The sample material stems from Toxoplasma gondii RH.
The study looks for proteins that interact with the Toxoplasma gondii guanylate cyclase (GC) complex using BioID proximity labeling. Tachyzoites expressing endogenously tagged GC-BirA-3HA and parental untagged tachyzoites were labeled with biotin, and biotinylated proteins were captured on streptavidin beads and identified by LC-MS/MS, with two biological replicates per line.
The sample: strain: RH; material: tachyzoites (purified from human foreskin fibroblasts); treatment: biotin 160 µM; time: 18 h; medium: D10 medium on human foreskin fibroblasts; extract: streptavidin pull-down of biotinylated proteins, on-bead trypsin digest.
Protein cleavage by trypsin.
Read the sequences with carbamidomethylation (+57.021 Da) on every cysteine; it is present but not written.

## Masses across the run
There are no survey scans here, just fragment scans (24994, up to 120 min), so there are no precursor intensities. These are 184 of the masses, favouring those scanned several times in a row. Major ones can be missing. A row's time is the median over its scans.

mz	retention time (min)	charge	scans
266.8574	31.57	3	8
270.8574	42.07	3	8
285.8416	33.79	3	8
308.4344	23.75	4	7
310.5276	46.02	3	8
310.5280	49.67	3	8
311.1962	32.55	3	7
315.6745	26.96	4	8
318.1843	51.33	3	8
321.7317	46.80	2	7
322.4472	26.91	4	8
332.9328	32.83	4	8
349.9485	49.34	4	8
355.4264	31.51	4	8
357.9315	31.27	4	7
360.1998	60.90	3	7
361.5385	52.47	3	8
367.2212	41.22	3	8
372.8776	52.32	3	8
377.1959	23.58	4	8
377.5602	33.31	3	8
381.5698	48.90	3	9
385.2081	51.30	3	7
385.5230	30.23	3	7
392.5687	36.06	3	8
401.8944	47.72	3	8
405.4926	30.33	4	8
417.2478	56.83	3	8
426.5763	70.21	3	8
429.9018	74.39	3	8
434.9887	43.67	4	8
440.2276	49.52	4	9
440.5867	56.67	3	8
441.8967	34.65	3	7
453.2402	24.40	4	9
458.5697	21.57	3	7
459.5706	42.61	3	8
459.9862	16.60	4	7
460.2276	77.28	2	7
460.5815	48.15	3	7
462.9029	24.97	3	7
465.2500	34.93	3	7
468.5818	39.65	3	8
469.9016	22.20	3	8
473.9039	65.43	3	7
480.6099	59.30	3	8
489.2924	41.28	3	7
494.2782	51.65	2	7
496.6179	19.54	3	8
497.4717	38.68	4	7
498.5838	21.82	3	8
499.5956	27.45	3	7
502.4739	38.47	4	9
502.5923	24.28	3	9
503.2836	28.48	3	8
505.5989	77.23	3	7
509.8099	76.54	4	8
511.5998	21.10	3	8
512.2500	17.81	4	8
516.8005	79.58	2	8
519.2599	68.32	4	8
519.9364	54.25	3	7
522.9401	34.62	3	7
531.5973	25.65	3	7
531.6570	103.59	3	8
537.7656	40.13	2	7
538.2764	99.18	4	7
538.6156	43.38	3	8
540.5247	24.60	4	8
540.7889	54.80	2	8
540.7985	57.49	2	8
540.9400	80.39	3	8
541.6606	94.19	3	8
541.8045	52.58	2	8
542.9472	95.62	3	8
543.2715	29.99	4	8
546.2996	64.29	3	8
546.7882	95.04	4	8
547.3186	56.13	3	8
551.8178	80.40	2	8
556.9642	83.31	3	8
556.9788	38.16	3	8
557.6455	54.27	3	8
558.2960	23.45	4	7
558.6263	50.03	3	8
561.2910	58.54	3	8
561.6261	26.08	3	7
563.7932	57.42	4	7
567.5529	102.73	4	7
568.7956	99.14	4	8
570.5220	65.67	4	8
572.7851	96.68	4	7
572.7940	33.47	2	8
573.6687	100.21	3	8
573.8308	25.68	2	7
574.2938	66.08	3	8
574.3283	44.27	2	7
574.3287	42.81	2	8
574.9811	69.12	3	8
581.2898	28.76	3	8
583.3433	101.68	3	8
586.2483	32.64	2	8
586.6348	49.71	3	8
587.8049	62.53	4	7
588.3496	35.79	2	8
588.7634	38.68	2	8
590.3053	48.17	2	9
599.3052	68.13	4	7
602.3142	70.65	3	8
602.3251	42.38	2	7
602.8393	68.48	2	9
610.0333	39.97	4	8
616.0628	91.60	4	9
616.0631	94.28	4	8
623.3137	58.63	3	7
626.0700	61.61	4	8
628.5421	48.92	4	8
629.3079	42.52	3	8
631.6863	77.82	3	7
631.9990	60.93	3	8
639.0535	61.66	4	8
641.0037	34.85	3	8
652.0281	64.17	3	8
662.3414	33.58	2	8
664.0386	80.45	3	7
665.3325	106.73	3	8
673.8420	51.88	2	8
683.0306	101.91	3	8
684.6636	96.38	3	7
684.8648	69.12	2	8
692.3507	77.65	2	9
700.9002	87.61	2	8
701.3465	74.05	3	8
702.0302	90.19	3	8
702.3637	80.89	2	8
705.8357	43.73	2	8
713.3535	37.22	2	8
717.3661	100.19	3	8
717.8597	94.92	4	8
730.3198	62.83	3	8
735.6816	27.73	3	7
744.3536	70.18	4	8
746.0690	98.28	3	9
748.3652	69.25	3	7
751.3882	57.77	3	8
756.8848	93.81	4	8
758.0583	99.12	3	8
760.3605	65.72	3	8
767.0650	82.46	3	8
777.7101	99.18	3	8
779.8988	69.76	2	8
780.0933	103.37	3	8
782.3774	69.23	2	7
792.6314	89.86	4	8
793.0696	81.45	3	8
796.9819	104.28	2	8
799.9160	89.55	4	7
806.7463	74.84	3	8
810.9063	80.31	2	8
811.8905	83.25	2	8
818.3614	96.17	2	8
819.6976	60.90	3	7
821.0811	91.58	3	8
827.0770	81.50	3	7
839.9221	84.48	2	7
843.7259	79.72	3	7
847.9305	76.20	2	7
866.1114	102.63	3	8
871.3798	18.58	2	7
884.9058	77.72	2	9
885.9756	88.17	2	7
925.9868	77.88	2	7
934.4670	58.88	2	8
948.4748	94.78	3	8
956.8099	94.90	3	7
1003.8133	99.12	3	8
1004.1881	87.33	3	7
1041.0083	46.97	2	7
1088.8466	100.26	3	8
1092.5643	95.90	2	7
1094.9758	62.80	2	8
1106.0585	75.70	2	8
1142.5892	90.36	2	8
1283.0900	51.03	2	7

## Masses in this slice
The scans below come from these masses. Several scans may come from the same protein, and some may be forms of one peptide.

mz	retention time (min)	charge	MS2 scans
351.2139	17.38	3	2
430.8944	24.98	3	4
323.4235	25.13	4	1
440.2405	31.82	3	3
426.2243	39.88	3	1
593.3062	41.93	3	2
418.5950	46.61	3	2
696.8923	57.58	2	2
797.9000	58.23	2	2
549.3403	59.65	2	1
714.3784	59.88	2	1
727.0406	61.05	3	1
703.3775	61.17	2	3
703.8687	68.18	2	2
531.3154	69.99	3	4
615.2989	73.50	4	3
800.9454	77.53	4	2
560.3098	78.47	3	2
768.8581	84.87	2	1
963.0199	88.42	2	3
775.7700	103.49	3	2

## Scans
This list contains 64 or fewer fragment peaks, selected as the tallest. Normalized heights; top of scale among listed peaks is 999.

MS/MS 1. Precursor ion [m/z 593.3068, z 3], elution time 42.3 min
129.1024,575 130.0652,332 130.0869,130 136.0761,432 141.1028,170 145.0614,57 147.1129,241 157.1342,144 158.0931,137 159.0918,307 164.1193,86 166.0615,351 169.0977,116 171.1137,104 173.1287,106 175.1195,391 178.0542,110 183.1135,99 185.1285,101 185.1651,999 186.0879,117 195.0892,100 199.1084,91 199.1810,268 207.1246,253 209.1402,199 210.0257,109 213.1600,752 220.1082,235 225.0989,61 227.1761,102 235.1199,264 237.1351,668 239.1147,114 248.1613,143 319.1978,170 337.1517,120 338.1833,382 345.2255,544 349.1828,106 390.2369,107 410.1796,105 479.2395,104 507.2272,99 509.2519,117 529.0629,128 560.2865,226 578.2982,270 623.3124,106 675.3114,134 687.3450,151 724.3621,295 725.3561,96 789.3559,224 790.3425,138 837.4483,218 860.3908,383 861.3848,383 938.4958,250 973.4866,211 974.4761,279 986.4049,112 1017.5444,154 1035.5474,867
Interpreted peaks:
1035.55 → y9
237.14 → b2
345.23 → y3
136.08 → Y immonium
175.12 → y1
338.18 → b3
724.36 → y6
578.30 → b11^2
938.50 → y8
560.29 → y15^3
837.45 → y7
209.14 → a2
1017.54 → y9-H2O
158.09 → y1-NH3
509.25 → b5
623.31 → y5
410.18 → internal HTGN
725.36 → b7-H2O
Match: VHTGNPHPTLTYDIGR (prob. 99%)

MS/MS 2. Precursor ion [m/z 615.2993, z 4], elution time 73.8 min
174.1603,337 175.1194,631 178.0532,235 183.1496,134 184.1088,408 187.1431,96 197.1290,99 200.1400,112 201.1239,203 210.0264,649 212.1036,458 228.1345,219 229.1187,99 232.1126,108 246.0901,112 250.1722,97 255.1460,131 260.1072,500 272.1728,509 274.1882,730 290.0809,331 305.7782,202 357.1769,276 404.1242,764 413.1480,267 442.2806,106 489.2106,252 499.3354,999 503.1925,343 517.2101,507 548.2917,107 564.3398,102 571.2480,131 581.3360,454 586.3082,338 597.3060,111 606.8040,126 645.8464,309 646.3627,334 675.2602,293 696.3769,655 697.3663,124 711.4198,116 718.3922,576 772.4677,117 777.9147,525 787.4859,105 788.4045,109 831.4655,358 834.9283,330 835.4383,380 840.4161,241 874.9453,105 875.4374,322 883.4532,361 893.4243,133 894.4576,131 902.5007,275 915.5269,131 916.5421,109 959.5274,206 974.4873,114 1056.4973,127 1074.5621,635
Interpreted peaks:
499.34 → y4
696.38 → y11^2
175.12 → y1
777.91 → y12^2
272.17 → y2
260.11 → b2
581.34 → y9^2
883.45 → y14^2
834.93 → y13^2
645.85 → y10^2
675.26 → b6-H2O
489.21 → internal NPNY
255.15 → y2-NH3
711.42 → y6
232.11 → a2
874.95 → y14-NH3^2
250.17 → y4^2
Match: QMSTMNPNYTEFRFPDVKPR (prob. 99%)

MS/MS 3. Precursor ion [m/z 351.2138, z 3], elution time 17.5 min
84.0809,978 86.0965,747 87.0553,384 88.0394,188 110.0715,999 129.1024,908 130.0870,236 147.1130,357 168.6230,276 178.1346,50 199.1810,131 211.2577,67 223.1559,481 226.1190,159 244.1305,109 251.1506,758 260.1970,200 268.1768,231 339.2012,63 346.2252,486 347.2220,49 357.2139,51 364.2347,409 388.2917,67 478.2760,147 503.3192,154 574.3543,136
Interpreted peaks:
110.07 → H immonium
84.08 → K-NH3 immonium
129.10 → y1-H2O
251.15 → b2
86.10 → L/I immonium
346.23 → b3-H2O
223.16 → a2
364.23 → b3
87.06 → N immonium
147.11 → y1
130.09 → y1-NH3
260.20 → y2
88.04 → D immonium
503.32 → y4
478.28 → b4
574.35 → y5
244.13 → internal DK
388.29 → y3
357.21 → internal DKL
Match: HLINADKLK (prob. 99%)

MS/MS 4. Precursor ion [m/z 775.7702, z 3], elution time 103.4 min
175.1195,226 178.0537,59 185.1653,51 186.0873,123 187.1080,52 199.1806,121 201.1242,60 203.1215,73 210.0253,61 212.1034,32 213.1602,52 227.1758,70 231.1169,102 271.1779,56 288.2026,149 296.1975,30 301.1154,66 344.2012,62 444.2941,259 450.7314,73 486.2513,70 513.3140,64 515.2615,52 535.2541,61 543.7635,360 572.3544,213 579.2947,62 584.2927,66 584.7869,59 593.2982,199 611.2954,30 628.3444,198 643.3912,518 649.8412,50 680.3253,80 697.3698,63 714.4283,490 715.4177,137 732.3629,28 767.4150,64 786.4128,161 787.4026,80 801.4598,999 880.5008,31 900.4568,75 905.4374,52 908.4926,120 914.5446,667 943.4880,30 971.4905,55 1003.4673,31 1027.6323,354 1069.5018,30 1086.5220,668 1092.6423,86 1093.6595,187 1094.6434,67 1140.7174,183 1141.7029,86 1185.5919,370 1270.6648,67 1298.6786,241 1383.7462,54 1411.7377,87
Interpreted peaks:
801.46 → y8
1086.52 → b11
914.54 → y9
643.39 → y6
714.43 → y7
1185.59 → b12
543.76 → b11^2
1027.63 → y10
444.29 → y4
1298.68 → b13
175.12 → y1
572.35 → y5
593.30 → b12^2
628.34 → b6
1140.72 → y11
786.41 → b8
288.20 → y2
186.09 → internal AN
199.18 → internal LL-CO
900.46 → b9
450.73 → b9^2
227.18 → internal LL
486.25 → b10^2
301.12 → internal NAD
584.29 → b12-H2O^2
513.31 → b5
697.37 → b7-H2O
535.25 → b11-NH3^2
201.12 → internal LS
584.79 → b12-NH3^2
271.18 → y2-NH3
971.49 → b10
187.11 → internal SV
213.16 → internal VL
185.17 → internal VL-CO
649.84 → b13^2
1069.50 → b11-NH3
Match: IRGSVDSANADVLLLSAAQGVLR (prob. 99%)

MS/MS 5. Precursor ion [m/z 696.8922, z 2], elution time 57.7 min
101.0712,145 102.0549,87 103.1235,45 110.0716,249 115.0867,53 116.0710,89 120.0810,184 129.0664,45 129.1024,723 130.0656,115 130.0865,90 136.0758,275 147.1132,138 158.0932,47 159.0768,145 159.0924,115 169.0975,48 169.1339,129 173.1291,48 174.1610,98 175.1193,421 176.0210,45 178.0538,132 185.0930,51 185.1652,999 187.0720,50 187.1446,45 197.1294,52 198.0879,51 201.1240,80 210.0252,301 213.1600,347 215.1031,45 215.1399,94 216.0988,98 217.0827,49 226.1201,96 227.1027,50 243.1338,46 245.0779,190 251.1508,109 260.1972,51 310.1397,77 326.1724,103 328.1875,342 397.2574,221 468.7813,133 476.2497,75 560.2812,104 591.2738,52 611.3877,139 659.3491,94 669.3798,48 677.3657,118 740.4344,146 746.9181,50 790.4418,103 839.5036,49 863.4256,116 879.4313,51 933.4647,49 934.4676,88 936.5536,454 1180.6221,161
Interpreted peaks:
185.17 → a2
129.10 → y1-H2O
936.55 → y8
213.16 → b2
328.19 → b3
110.07 → H immonium
397.26 → y3
1180.62 → y10
740.43 → y6
611.39 → y5
147.11 → y1
468.78 → y8^2
677.37 → internal PVETLH
326.17 → internal EPV
130.09 → y1-NH3
102.05 → E immonium
260.20 → y2
839.50 → y7
Match: LVDEPVETLHLK (prob. 99%)

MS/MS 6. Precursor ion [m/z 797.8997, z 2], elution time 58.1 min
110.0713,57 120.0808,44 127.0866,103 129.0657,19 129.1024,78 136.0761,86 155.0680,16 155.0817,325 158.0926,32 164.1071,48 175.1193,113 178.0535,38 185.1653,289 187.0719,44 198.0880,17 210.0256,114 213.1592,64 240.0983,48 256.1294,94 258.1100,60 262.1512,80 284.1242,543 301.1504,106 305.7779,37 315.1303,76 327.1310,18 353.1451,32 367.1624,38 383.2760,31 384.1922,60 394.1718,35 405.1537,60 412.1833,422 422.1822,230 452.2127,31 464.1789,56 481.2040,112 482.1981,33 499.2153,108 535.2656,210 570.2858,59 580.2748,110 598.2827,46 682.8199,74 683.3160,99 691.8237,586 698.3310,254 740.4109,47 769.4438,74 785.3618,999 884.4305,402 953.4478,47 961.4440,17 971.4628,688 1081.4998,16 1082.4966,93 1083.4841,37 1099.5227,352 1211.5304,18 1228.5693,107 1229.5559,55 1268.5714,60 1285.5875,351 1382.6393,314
Interpreted peaks:
785.36 → y6
971.46 → y8
691.82 → y12^2
284.12 → internal PGE
412.18 → internal PGEQ
884.43 → y7
1099.52 → y9
1285.59 → y11
155.08 → internal PG
1382.64 → y12
185.17 → a2
698.33 → y5
422.18 → y3
535.27 → y4
175.12 → y1
499.22 → internal PGEQS
1228.57 → y10
127.09 → internal PG-CO
683.32 → y12-NH3^2
1082.50 → y9-NH3
136.08 → Y immonium
262.15 → y2
315.13 → internal GEQ
682.82 → y12-H2O^2
213.16 → b2
258.11 → internal EQ
405.15 → y3-NH3
240.10 → internal EQ-H2O
953.45 → y8-H2O
598.28 → internal PGEQSV
187.07 → internal GE
158.09 → y1-NH3
1211.53 → y10-NH3
Match: LVPGEQSVSYICSR (prob. 99%)

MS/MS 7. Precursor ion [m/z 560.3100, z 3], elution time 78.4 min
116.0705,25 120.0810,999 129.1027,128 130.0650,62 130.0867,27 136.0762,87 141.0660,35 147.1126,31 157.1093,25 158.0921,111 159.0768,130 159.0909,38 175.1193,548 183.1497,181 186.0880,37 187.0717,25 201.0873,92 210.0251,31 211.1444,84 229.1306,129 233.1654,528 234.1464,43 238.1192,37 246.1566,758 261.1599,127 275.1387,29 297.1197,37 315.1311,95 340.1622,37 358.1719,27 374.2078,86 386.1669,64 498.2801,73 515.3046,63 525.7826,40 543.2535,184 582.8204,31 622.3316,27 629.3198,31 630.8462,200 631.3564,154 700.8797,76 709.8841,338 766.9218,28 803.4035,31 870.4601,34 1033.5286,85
Interpreted peaks:
120.08 → F immonium
175.12 → y1
233.17 → a2
709.88 → y12^2
630.85 → y10^2
183.15 → internal PI-CO
159.08 → internal GT
261.16 → b2
158.09 → y1-NH3
136.08 → Y immonium
374.21 → internal PIY
1033.53 → y8-NH3
211.14 → internal PI
700.88 → y12-H2O^2
515.30 → y4
525.78 → y8^2
141.07 → internal GT-H2O
870.46 → y7-NH3
629.32 → y5-NH3
622.33 → y10-NH3^2
157.11 → y1-H2O
Match: FLGTPIYLQMPSRR (prob. 90%)

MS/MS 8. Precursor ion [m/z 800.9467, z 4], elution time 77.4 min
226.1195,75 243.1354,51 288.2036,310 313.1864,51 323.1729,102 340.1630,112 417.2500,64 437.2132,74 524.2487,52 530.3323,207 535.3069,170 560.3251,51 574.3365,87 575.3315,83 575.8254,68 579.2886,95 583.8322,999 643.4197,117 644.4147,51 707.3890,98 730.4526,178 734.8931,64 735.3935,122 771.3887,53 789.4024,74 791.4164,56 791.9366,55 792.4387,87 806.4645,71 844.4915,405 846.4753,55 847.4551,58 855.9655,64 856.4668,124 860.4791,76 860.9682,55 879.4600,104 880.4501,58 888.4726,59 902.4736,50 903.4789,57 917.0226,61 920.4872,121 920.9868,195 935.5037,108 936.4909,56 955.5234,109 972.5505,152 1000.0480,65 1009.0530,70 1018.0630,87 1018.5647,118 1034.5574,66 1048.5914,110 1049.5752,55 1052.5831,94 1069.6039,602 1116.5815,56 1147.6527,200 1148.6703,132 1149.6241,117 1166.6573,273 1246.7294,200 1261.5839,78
Interpreted peaks:
583.83 → y10^2
1069.60 → y9
844.49 → y7
288.20 → y2
1166.66 → y10
530.33 → y4
1147.65 → b10
1246.73 → b11
730.45 → y6
535.31 → y9^2
972.55 → y8
1148.67 → y10-H2O
1018.56 → y18-H2O^2
1149.62 → y10-NH3
643.42 → y5
340.16 → internal PQN
1048.59 → b9
955.52 → y8-NH3
935.50 → b8
323.17 → internal PPQ
707.39 → b6
579.29 → b5
1052.58 → y9-NH3
1018.06 → b18^2
574.34 → b10^2
575.33 → y10-NH3^2
860.48 → b15^2
226.12 → internal PQ
806.46 → b7
1009.05 → b18-H2O^2
417.25 → y3
917.02 → b16^2
524.25 → internal PPQNS
243.14 → internal EL
313.19 → b3
Match: IAQEHKVELVVSKEELTTPPQNSILELR (prob. 99%)

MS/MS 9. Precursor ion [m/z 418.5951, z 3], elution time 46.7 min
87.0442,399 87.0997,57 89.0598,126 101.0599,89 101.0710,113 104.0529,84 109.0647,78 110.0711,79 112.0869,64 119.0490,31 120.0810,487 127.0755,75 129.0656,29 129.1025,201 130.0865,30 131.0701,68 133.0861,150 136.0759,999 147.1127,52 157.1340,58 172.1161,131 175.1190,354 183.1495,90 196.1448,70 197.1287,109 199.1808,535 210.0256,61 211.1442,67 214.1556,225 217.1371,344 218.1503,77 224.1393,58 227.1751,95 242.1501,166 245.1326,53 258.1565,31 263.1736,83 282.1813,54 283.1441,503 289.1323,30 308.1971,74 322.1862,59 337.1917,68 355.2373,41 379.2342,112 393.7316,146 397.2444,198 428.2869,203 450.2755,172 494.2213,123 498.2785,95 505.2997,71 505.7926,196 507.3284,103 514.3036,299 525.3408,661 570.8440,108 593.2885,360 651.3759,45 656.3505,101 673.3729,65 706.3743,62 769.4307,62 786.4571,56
Interpreted peaks:
199.18 → a2
175.12 → y1
514.30 → y9^2
505.79 → y9-NH3^2
450.28 → y8^2
393.73 → y7^2
101.07 → Q immonium
570.84 → y10^2
656.35 → y6-NH3
498.28 → y4-NH3
227.18 → b2
505.30 → y9-H2O^2
337.19 → y6^2
673.37 → y6
112.09 → R-NH3 immonium
769.43 → y7-NH3
786.46 → y7
355.24 → b3
258.16 → y4^2
Match: IIQILGTPSRR (prob. 99%)

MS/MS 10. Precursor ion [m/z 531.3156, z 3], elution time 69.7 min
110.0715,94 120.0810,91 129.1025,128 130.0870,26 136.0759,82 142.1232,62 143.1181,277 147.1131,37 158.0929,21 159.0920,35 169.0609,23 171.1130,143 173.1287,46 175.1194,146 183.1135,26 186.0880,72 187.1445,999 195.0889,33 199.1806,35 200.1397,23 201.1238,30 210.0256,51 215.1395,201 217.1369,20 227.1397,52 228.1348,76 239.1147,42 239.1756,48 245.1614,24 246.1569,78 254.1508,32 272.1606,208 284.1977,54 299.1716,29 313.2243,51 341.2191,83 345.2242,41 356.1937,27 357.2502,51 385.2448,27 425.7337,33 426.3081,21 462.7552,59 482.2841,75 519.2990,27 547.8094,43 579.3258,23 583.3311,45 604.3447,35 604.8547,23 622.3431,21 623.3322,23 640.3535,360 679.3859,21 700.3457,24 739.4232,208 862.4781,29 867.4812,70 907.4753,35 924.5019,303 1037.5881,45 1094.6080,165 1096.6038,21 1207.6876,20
Interpreted peaks:
187.14 → a2
640.35 → y6
924.50 → y9
143.12 → internal IG-CO
272.16 → b3
739.42 → y7
215.14 → b2
1094.61 → y11
175.12 → y1
171.11 → internal IG
110.07 → H immonium
341.22 → internal GIIG
246.16 → y2
228.13 → internal QV
482.28 → y4
186.09 → internal GQ
867.48 → y8
462.76 → y9^2
284.20 → internal IGI
357.25 → a4
583.33 → y5
1037.59 → y10
547.81 → y11^2
239.11 → internal TH
345.22 → y3
604.34 → y12^2
907.48 → y9-NH3
425.73 → y8-NH3^2
254.15 → b3-H2O
299.17 → internal LGQ
356.19 → internal GLGQ
519.30 → y10^2
385.24 → b4
623.33 → y6-NH3
200.14 → internal QV-CO
158.09 → y1-NH3
622.34 → y6-H2O
1207.69 → y12
Match: TIGIIGLGQVGTHVAR (prob. 99%)

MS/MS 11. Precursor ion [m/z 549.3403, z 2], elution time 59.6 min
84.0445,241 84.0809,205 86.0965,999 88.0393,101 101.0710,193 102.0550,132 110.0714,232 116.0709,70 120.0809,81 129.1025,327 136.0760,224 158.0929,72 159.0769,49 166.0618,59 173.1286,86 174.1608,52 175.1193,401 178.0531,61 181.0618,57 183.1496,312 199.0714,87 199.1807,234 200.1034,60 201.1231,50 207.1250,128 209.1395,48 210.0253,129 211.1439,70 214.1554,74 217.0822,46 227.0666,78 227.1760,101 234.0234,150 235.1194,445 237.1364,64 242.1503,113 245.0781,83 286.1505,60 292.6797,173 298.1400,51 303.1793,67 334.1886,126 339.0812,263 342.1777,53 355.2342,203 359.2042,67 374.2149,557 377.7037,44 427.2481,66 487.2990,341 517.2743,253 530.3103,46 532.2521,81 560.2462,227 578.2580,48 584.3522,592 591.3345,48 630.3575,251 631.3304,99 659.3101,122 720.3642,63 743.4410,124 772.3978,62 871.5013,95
Against scan 9, the neutral mass is about 156.10 Da lighter. Recurring here: that scan's b2, b3 and y1. Shifted by that mass: that scan's y6 to 517.27 (y5 here), y7 to 630.36 (y6 here).
Interpreted peaks:
86.10 → L/I immonium
175.12 → y1
517.27 → y5
630.36 → y6
84.04 → Q-NH3 immonium
199.18 → a2
355.23 → b3
101.07 → Q immonium
743.44 → y7
227.18 → b2
871.50 → y8
158.09 → y1-NH3
359.20 → y3
427.25 → y8-H2O^2
342.18 → y3-NH3
Match: IIQILGTPSR (prob. 99%)

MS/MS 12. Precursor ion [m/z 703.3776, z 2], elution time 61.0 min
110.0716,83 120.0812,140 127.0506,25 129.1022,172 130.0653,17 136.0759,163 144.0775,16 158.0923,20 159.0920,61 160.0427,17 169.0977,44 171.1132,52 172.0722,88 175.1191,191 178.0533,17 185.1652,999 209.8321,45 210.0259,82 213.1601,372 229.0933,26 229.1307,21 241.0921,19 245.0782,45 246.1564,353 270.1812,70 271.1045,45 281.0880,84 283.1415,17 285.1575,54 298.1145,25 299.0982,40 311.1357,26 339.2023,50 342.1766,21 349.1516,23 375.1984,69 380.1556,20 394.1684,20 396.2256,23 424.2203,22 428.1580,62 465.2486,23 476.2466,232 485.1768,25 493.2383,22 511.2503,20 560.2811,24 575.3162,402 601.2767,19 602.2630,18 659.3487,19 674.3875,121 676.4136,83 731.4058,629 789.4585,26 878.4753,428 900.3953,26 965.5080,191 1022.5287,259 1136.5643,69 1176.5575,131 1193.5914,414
Interpreted peaks:
185.17 → a2
731.41 → y7
878.48 → y8
1193.59 → y12
575.32 → y5
213.16 → b2
246.16 → y2
1022.53 → y10
476.25 → y4
175.12 → y1
965.51 → y9
120.08 → F immonium
1176.56 → y12-NH3
674.39 → y6
172.07 → internal GN
270.18 → b3
1136.56 → y11
375.20 → y3
285.16 → internal LGN
171.11 → internal LG
229.09 → internal GNG
560.28 → y11-NH3^2
349.15 → internal GSFG
424.22 → b5-NH3
342.18 → internal LGNG
229.13 → y2-NH3
511.25 → b6-NH3
158.09 → y1-NH3
144.08 → internal GN-CO
Match: VLGNGSFGVVTEAR (prob. 99%)

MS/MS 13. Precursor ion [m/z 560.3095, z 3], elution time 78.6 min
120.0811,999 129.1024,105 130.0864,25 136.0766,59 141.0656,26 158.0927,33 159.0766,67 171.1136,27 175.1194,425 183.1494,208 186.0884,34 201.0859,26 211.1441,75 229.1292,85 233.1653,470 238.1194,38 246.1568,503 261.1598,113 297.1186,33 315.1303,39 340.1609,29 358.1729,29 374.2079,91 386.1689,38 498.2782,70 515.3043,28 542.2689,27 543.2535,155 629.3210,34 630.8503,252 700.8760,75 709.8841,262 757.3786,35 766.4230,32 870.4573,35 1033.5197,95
Same precursor as scan 7 and at about the same time. Shared peaks include that scan's b2, y1, y4, y10^2 and y12^2.
Interpreted peaks:
120.08 → F immonium
233.17 → a2
175.12 → y1
709.88 → y12^2
630.85 → y10^2
183.15 → internal PI-CO
261.16 → b2
1033.52 → y8-NH3
374.21 → internal PIY
700.88 → y12-H2O^2
211.14 → internal PI
498.28 → b5-H2O
159.08 → internal GT
136.08 → Y immonium
870.46 → y7-NH3
757.38 → y6-NH3
629.32 → y5-NH3
158.09 → y1-NH3
766.42 → y13^2
515.30 → y4
171.11 → internal LG
141.07 → internal GT-H2O
Match: FLGTPIYLQMPSRR (prob. 90%)

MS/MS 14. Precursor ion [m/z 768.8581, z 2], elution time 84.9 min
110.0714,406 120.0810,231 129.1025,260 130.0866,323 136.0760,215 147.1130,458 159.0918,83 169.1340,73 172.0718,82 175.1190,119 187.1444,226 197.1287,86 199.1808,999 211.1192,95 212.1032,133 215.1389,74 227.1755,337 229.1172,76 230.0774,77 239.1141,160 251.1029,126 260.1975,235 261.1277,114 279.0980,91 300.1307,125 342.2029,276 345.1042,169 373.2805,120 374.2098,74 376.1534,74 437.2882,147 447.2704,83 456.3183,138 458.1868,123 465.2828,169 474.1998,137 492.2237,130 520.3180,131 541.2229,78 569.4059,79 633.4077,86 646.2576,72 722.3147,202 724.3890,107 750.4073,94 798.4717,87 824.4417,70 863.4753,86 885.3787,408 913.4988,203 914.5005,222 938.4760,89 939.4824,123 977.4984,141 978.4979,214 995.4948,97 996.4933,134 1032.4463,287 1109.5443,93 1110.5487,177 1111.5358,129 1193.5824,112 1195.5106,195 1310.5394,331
Interpreted peaks:
199.18 → a2
885.38 → y7
227.18 → b2
1310.54 → y10
1032.45 → y8
342.20 → b3
120.08 → F immonium
136.08 → Y immonium
722.31 → y6
1195.51 → y9
474.20 → internal YFY
492.22 → y4
175.12 → y1
Match: LIDYFYTEMGER (prob. 99%)

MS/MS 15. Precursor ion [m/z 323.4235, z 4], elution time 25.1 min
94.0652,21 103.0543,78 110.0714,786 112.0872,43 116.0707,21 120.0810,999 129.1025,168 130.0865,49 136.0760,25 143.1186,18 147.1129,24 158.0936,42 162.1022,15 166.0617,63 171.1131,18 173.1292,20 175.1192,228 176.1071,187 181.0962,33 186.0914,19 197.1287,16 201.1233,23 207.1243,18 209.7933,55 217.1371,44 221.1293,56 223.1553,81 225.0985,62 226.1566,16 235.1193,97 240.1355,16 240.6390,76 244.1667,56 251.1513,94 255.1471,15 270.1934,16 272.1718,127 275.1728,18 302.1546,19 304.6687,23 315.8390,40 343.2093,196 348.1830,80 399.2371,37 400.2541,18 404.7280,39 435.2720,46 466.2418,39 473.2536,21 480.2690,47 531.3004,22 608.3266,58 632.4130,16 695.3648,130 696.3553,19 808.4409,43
Interpreted peaks:
120.08 → F immonium
110.07 → H immonium
175.12 → y1
343.21 → y3
695.36 → y7
272.17 → y2
235.12 → internal PH
251.15 → internal HL
223.16 → internal HL-CO
348.18 → y7^2
240.64 → y4^2
608.33 → y6
221.13 → a2
480.27 → y4
112.09 → R-NH3 immonium
808.44 → y8
158.09 → y1-NH3
315.84 → y9^3
404.73 → y8^2
304.67 → y6^2
201.12 → internal LS
473.25 → y9^2
173.13 → internal LS-CO
207.12 → internal PH-CO
255.15 → y2-NH3
Match: FTPHLSGAHAPR (prob. 99%)

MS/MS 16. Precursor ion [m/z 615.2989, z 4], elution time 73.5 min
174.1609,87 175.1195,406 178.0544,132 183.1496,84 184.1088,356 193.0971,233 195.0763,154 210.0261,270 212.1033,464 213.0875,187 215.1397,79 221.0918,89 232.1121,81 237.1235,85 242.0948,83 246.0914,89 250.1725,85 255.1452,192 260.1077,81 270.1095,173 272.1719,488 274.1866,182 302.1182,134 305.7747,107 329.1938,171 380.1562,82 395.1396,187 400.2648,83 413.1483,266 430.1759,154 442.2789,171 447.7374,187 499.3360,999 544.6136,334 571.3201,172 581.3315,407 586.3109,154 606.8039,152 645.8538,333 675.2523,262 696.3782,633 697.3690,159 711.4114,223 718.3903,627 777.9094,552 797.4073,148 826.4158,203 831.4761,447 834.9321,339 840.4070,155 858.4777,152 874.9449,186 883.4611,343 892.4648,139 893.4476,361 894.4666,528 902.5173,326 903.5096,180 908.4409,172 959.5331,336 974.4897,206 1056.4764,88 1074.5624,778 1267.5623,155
Same precursor as scan 2 and at about the same time. The peaks in common include scan 2's y4^2, y6, y9^2, y10^2, y11^2, y12^2, y13^2 and y14^2.
Interpreted peaks:
499.34 → y4
696.38 → y11^2
777.91 → y12^2
272.17 → y2
581.33 → y9^2
175.12 → y1
883.46 → y14^2
834.93 → y13^2
645.85 → y10^2
711.41 → y6
826.42 → y13-NH3^2
255.15 → y2-NH3
874.94 → y14-NH3^2
430.18 → b4-H2O
858.48 → y7
250.17 → y4^2
400.26 → y3
242.09 → b2-H2O
232.11 → a2
260.11 → b2
Match: QMSTMNPNYTEFRFPDVKPR (prob. 99%)

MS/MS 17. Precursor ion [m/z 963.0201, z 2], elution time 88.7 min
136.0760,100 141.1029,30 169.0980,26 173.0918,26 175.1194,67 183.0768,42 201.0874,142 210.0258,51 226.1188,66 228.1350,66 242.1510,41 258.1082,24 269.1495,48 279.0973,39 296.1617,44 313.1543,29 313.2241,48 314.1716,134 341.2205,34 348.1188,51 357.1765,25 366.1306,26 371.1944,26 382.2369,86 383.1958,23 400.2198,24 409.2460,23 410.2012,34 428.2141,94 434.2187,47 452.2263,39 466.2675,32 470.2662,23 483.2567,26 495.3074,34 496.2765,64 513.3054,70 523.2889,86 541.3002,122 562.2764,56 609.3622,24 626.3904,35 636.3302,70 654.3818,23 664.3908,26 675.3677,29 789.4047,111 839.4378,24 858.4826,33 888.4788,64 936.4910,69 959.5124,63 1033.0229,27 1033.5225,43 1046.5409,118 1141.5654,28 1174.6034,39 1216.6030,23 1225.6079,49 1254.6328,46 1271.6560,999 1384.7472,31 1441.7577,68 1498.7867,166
Interpreted peaks:
1271.66 → y11
1498.79 → y14
201.09 → b2
314.17 → b3
541.30 → b6
1046.54 → y9
789.40 → y6
523.29 → b6-H2O
636.33 → y11^2
513.31 → a6
1441.76 → y13
175.12 → y1
228.14 → internal NL
226.12 → internal PQ
888.48 → y7
959.51 → y8
562.28 → y4
434.22 → y3
1254.63 → y11-NH3
296.16 → b3-H2O
183.08 → b2-H2O
242.15 → internal LQ
1174.60 → y10
626.39 → a7
341.22 → internal LLGG
466.27 → b5-H2O
1384.75 → y12
313.15 → internal PQS
675.37 → y5
173.09 → a2
483.26 → internal PQSAV
409.25 → b4-H2O
654.38 → b7
Match: EALLGGLPQSAVNLQCVR (prob. 99%)

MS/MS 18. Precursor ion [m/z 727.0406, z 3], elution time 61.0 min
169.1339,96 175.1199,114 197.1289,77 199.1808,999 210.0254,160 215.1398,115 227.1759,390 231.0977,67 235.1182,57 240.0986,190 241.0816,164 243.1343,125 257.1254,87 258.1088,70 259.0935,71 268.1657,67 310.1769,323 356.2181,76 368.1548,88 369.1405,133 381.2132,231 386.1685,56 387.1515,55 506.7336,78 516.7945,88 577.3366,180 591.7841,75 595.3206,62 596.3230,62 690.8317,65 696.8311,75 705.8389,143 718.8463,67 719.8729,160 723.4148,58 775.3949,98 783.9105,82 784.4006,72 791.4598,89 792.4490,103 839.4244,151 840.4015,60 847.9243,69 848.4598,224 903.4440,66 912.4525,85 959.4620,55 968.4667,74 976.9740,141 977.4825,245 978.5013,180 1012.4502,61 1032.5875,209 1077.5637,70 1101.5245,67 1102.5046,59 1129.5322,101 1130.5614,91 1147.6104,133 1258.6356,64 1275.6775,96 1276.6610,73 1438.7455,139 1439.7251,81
Interpreted peaks:
199.18 → a2
227.18 → b2
310.18 → y2
977.48 → y16^2 13C
381.21 → y3
1032.59 → y9
240.10 → internal EQ-H2O
577.34 → y5
241.08 → internal EE-H2O
719.87 → y12^2
839.42 → y14-NH3^2
976.97 → y16^2
1438.75 → y12
1147.61 → y10
369.14 → internal EEQ-H2O
243.13 → internal LE
215.14 → internal LE-CO
1129.53 → b9-H2O
775.39 → y13-NH3^2
1275.68 → y11
169.13 → internal PV-CO
368.15 → internal EQQ-H2O
516.79 → y9^2
257.13 → internal QQ
912.45 → y15^2
783.91 → y13^2
197.13 → internal PV
356.22 → b3
968.47 → y16-NH3^2
259.09 → internal EE
258.11 → internal EQ
847.92 → y14^2
268.17 → internal PVA
231.10 → internal EE-CO
903.44 → y15-H2O^2
1258.64 → y11-NH3
386.17 → internal EQQ
387.15 → internal EEQ
Match: LLEEQQYQDGERLPVAYK (prob. 99%)

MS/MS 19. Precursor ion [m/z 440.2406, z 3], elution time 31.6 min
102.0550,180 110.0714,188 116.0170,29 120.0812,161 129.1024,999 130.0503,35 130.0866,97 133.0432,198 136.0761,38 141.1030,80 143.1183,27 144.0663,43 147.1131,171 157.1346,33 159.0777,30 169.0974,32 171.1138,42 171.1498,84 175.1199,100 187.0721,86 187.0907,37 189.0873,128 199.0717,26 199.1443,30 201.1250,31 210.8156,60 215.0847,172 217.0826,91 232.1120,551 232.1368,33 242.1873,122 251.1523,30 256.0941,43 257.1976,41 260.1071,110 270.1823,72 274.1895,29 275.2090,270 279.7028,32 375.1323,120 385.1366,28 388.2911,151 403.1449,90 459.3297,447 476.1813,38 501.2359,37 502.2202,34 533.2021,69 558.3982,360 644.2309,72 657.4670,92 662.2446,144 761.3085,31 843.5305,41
Interpreted peaks:
129.10 → y1-H2O
232.11 → a2
459.33 → y4
558.40 → y5
275.21 → y2
133.04 → a1
102.06 → E immonium
147.11 → y1
388.29 → y3
662.24 → b6
189.09 → internal DT-CO
242.19 → internal IK
375.13 → b3
260.11 → b2
130.09 → y1-NH3
657.47 → y6
217.08 → internal DT
403.14 → internal DTGE
187.07 → internal GE
171.15 → internal VV-CO
270.18 → internal VVA
644.23 → b6-H2O
533.20 → b5
171.11 → internal VA
843.53 → y8
257.20 → y2-H2O
476.18 → b4
279.70 → y5^2
761.31 → b7
199.14 → internal VV
159.08 → internal TG
143.12 → internal VA-CO
199.07 → internal DT-H2O
Match: CVDTGEVVAIKK (prob. 99%)

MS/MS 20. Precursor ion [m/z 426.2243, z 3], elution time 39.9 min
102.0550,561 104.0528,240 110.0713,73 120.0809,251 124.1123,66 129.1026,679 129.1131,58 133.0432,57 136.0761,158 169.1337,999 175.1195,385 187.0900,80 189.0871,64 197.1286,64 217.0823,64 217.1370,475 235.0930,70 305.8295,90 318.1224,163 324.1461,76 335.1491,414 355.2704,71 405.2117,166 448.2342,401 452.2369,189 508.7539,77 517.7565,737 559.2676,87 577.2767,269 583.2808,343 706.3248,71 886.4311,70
Interpreted peaks:
169.13 → b3-H2O^2
102.06 → E immonium
335.15 → y2
448.23 → y3
175.12 → y1
577.28 → y4
318.12 → y2-NH3
559.27 → y4-H2O
355.27 → b3
706.32 → y5
129.11 → R immonium
133.04 → C(cam) immonium
Match: LKLSEEELCR (prob. 98%)

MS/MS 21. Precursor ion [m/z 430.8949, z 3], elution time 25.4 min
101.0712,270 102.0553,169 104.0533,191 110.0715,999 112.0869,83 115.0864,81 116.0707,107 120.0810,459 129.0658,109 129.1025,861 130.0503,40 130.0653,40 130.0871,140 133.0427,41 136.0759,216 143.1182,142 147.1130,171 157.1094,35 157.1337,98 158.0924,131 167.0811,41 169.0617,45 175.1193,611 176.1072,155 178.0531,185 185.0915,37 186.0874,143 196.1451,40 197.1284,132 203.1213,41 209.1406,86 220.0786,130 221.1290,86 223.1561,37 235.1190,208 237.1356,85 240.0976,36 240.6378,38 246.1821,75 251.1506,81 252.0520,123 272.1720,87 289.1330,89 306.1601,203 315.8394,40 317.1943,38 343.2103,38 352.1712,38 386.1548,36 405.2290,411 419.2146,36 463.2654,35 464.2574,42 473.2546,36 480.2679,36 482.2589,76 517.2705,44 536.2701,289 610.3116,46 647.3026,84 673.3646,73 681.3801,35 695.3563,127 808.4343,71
The same neutral mass as scan 15, at another charge and at about the same time. The peaks in common include that scan's y1, y2, y3, y4, y4^2, y7, y9^2 and y9^3.
Interpreted peaks:
110.07 → H immonium
175.12 → y1
120.08 → F immonium
158.09 → y1-NH3
695.36 → y7
272.17 → y2
221.13 → a2
112.09 → R-NH3 immonium
315.84 → y9^3
343.21 → y3
240.64 → y4^2
473.25 → y9^2
480.27 → y4
157.11 → y1-H2O
Match: FTPHLSGAHAPR (prob. 85%); alternatively QLKEQQMVMR (prob. 10%)
The fragments do not clearly separate these candidates.

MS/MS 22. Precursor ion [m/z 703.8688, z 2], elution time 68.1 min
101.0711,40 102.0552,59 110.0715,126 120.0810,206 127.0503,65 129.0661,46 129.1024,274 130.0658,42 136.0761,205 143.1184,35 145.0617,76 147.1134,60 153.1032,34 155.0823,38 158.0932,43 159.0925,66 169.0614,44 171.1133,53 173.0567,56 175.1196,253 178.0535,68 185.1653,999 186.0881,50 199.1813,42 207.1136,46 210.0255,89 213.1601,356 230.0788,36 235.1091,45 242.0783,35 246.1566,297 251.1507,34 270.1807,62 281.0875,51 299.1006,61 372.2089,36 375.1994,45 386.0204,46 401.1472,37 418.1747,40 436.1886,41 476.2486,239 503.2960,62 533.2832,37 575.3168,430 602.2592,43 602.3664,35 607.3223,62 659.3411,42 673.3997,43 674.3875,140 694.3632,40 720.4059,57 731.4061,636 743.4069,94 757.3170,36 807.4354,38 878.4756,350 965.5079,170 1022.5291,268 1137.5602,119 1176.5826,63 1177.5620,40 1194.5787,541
Relative to scan 12, the neutral mass is about 0.98 Da heavier. Shared peaks include that scan's y3, y4, y5, y6, y7, y8, y9 and y10. Shifted by that mass: that scan's y11 to 1137.56, y12 to 1194.58.
Interpreted peaks:
185.17 → a2
731.41 → y7
1194.58 → y12
575.32 → y5
213.16 → b2
878.48 → y8
246.16 → y2
1022.53 → y10
175.12 → y1
476.25 → y4
120.08 → F immonium
965.51 → y9
674.39 → y6
1137.56 → y11
145.06 → internal GS
127.05 → internal GS-H2O
270.18 → b3
102.06 → E immonium
173.06 → internal GN[Deamidated]
171.11 → internal LG
207.11 → internal SF-CO
375.20 → y3
235.11 → internal SF
158.09 → y1-NH3
1177.56 → y12-NH3
230.08 → internal GN[Deamidated]G
143.12 → internal LG-CO
Match: VLGN[Deamidated]GSFGVVTEAR (prob. 99%)

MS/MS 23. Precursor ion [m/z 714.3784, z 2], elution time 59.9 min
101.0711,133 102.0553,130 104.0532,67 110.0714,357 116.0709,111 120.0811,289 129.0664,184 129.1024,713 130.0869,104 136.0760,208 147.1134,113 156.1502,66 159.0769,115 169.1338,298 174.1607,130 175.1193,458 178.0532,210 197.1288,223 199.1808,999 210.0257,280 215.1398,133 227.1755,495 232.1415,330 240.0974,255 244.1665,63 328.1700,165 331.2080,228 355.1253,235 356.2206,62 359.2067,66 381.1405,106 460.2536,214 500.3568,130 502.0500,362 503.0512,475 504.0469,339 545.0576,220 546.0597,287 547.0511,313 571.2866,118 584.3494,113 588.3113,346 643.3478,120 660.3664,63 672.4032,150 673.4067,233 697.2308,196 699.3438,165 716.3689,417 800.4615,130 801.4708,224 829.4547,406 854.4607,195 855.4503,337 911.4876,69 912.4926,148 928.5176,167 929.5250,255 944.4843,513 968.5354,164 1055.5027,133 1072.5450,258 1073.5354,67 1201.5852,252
Interpreted peaks:
199.18 → a2
944.48 → y8
227.18 → b2
175.12 → y1
716.37 → y6
829.45 → y7
588.31 → y5
232.14 → y2
1072.55 → y9
1201.59 → y10
331.21 → y3
460.25 → y4
699.34 → y6-NH3
1055.50 → y9-NH3
101.07 → Q immonium
102.06 → E immonium
571.29 → y5-NH3
356.22 → b3
Match: LLEQDLQQEVGR (prob. 99%)

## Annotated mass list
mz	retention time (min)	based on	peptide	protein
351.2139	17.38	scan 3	HLINADKLK	D-3-phosphoglycerate dehydrogenase (B9PNE7)
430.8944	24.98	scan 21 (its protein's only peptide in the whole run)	FTPHLSGAHAPR	Uncharacterized protein (B6KGI0) (rests on one peptide)
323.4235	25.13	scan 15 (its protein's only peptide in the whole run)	FTPHLSGAHAPR	Uncharacterized protein (B6KGI0) (rests on one peptide)
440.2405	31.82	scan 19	CVDTGEVVAIKK	CMGC kinase, GSK family TgPK3 (B9Q1F6)
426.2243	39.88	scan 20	LKLSEEELCR	D-3-phosphoglycerate dehydrogenase (B9PNE7)
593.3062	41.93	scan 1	VHTGNPHPTLTYDIGR	CMGC kinase, GSK family TgPK3 (B9Q1F6)
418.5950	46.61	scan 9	IIQILGTPSRR	CMGC kinase, GSK family TgPK3 (B9Q1F6)
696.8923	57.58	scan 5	LVDEPVETLHLK	D-3-phosphoglycerate dehydrogenase (B9PNE7)
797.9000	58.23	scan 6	LVPGEQSVSYICSR	CMGC kinase, GSK family TgPK3 (B9Q1F6)
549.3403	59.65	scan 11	IIQILGTPSR	CMGC kinase, GSK family TgPK3 (B9Q1F6)
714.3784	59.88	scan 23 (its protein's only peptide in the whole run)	LLEQDLQQEVGR	Chromodomain helicase DNA binding protein,putative (A0A0F7V351) (rests on one peptide)
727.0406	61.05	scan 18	LLEEQQYQDGERLPVAYK	Beta'-coat protein (A0A7J6JZN0)
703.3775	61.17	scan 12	VLGNGSFGVVTEAR	CMGC kinase, GSK family TgPK3 (B9Q1F6)
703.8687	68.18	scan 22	VLGN[Deamidated]GSFGVVTEAR	CMGC kinase, GSK family TgPK3 (B9Q1F6)
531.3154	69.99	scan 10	TIGIIGLGQVGTHVAR	D-3-phosphoglycerate dehydrogenase (B9PNE7)
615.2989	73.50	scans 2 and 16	QMSTMNPNYTEFRFPDVKPR	CMGC kinase, GSK family TgPK3 (B9Q1F6)
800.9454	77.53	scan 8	IAQEHKVELVVSKEELTTPPQNSILELR	D-3-phosphoglycerate dehydrogenase (B9PNE7)
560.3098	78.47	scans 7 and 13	FLGTPIYLQMPSRR	D-3-phosphoglycerate dehydrogenase (B9PNE7)
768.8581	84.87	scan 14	LIDYFYTEMGER	CMGC kinase, GSK family TgPK3 (B9Q1F6)
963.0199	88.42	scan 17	EALLGGLPQSAVNLQCVR	D-3-phosphoglycerate dehydrogenase (B9PNE7)
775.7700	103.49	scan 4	IRGSVDSANADVLLLSAAQGVLR	D-3-phosphoglycerate dehydrogenase (B9PNE7)

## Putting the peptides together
- Scans 1, 2, 6, 9, 11, 12, 14, 16, 19 and 22: 8 peptides of CMGC kinase, GSK family TgPK3 (BN1205_081010, B9Q1F6). These scans cover residues 36-77, 103-114, 202-215 and 264-294 of its 394 residues.
- Scans 3, 4, 5, 7, 8, 10, 13, 17 and 20: 8 peptides of D-3-phosphoglycerate dehydrogenase (BN1205_091750, B9PNE7). These scans cover residues 42-51, 155-170, 223-231, 319-336, 357-391, 406-433 and 458-471 of its 604 residues.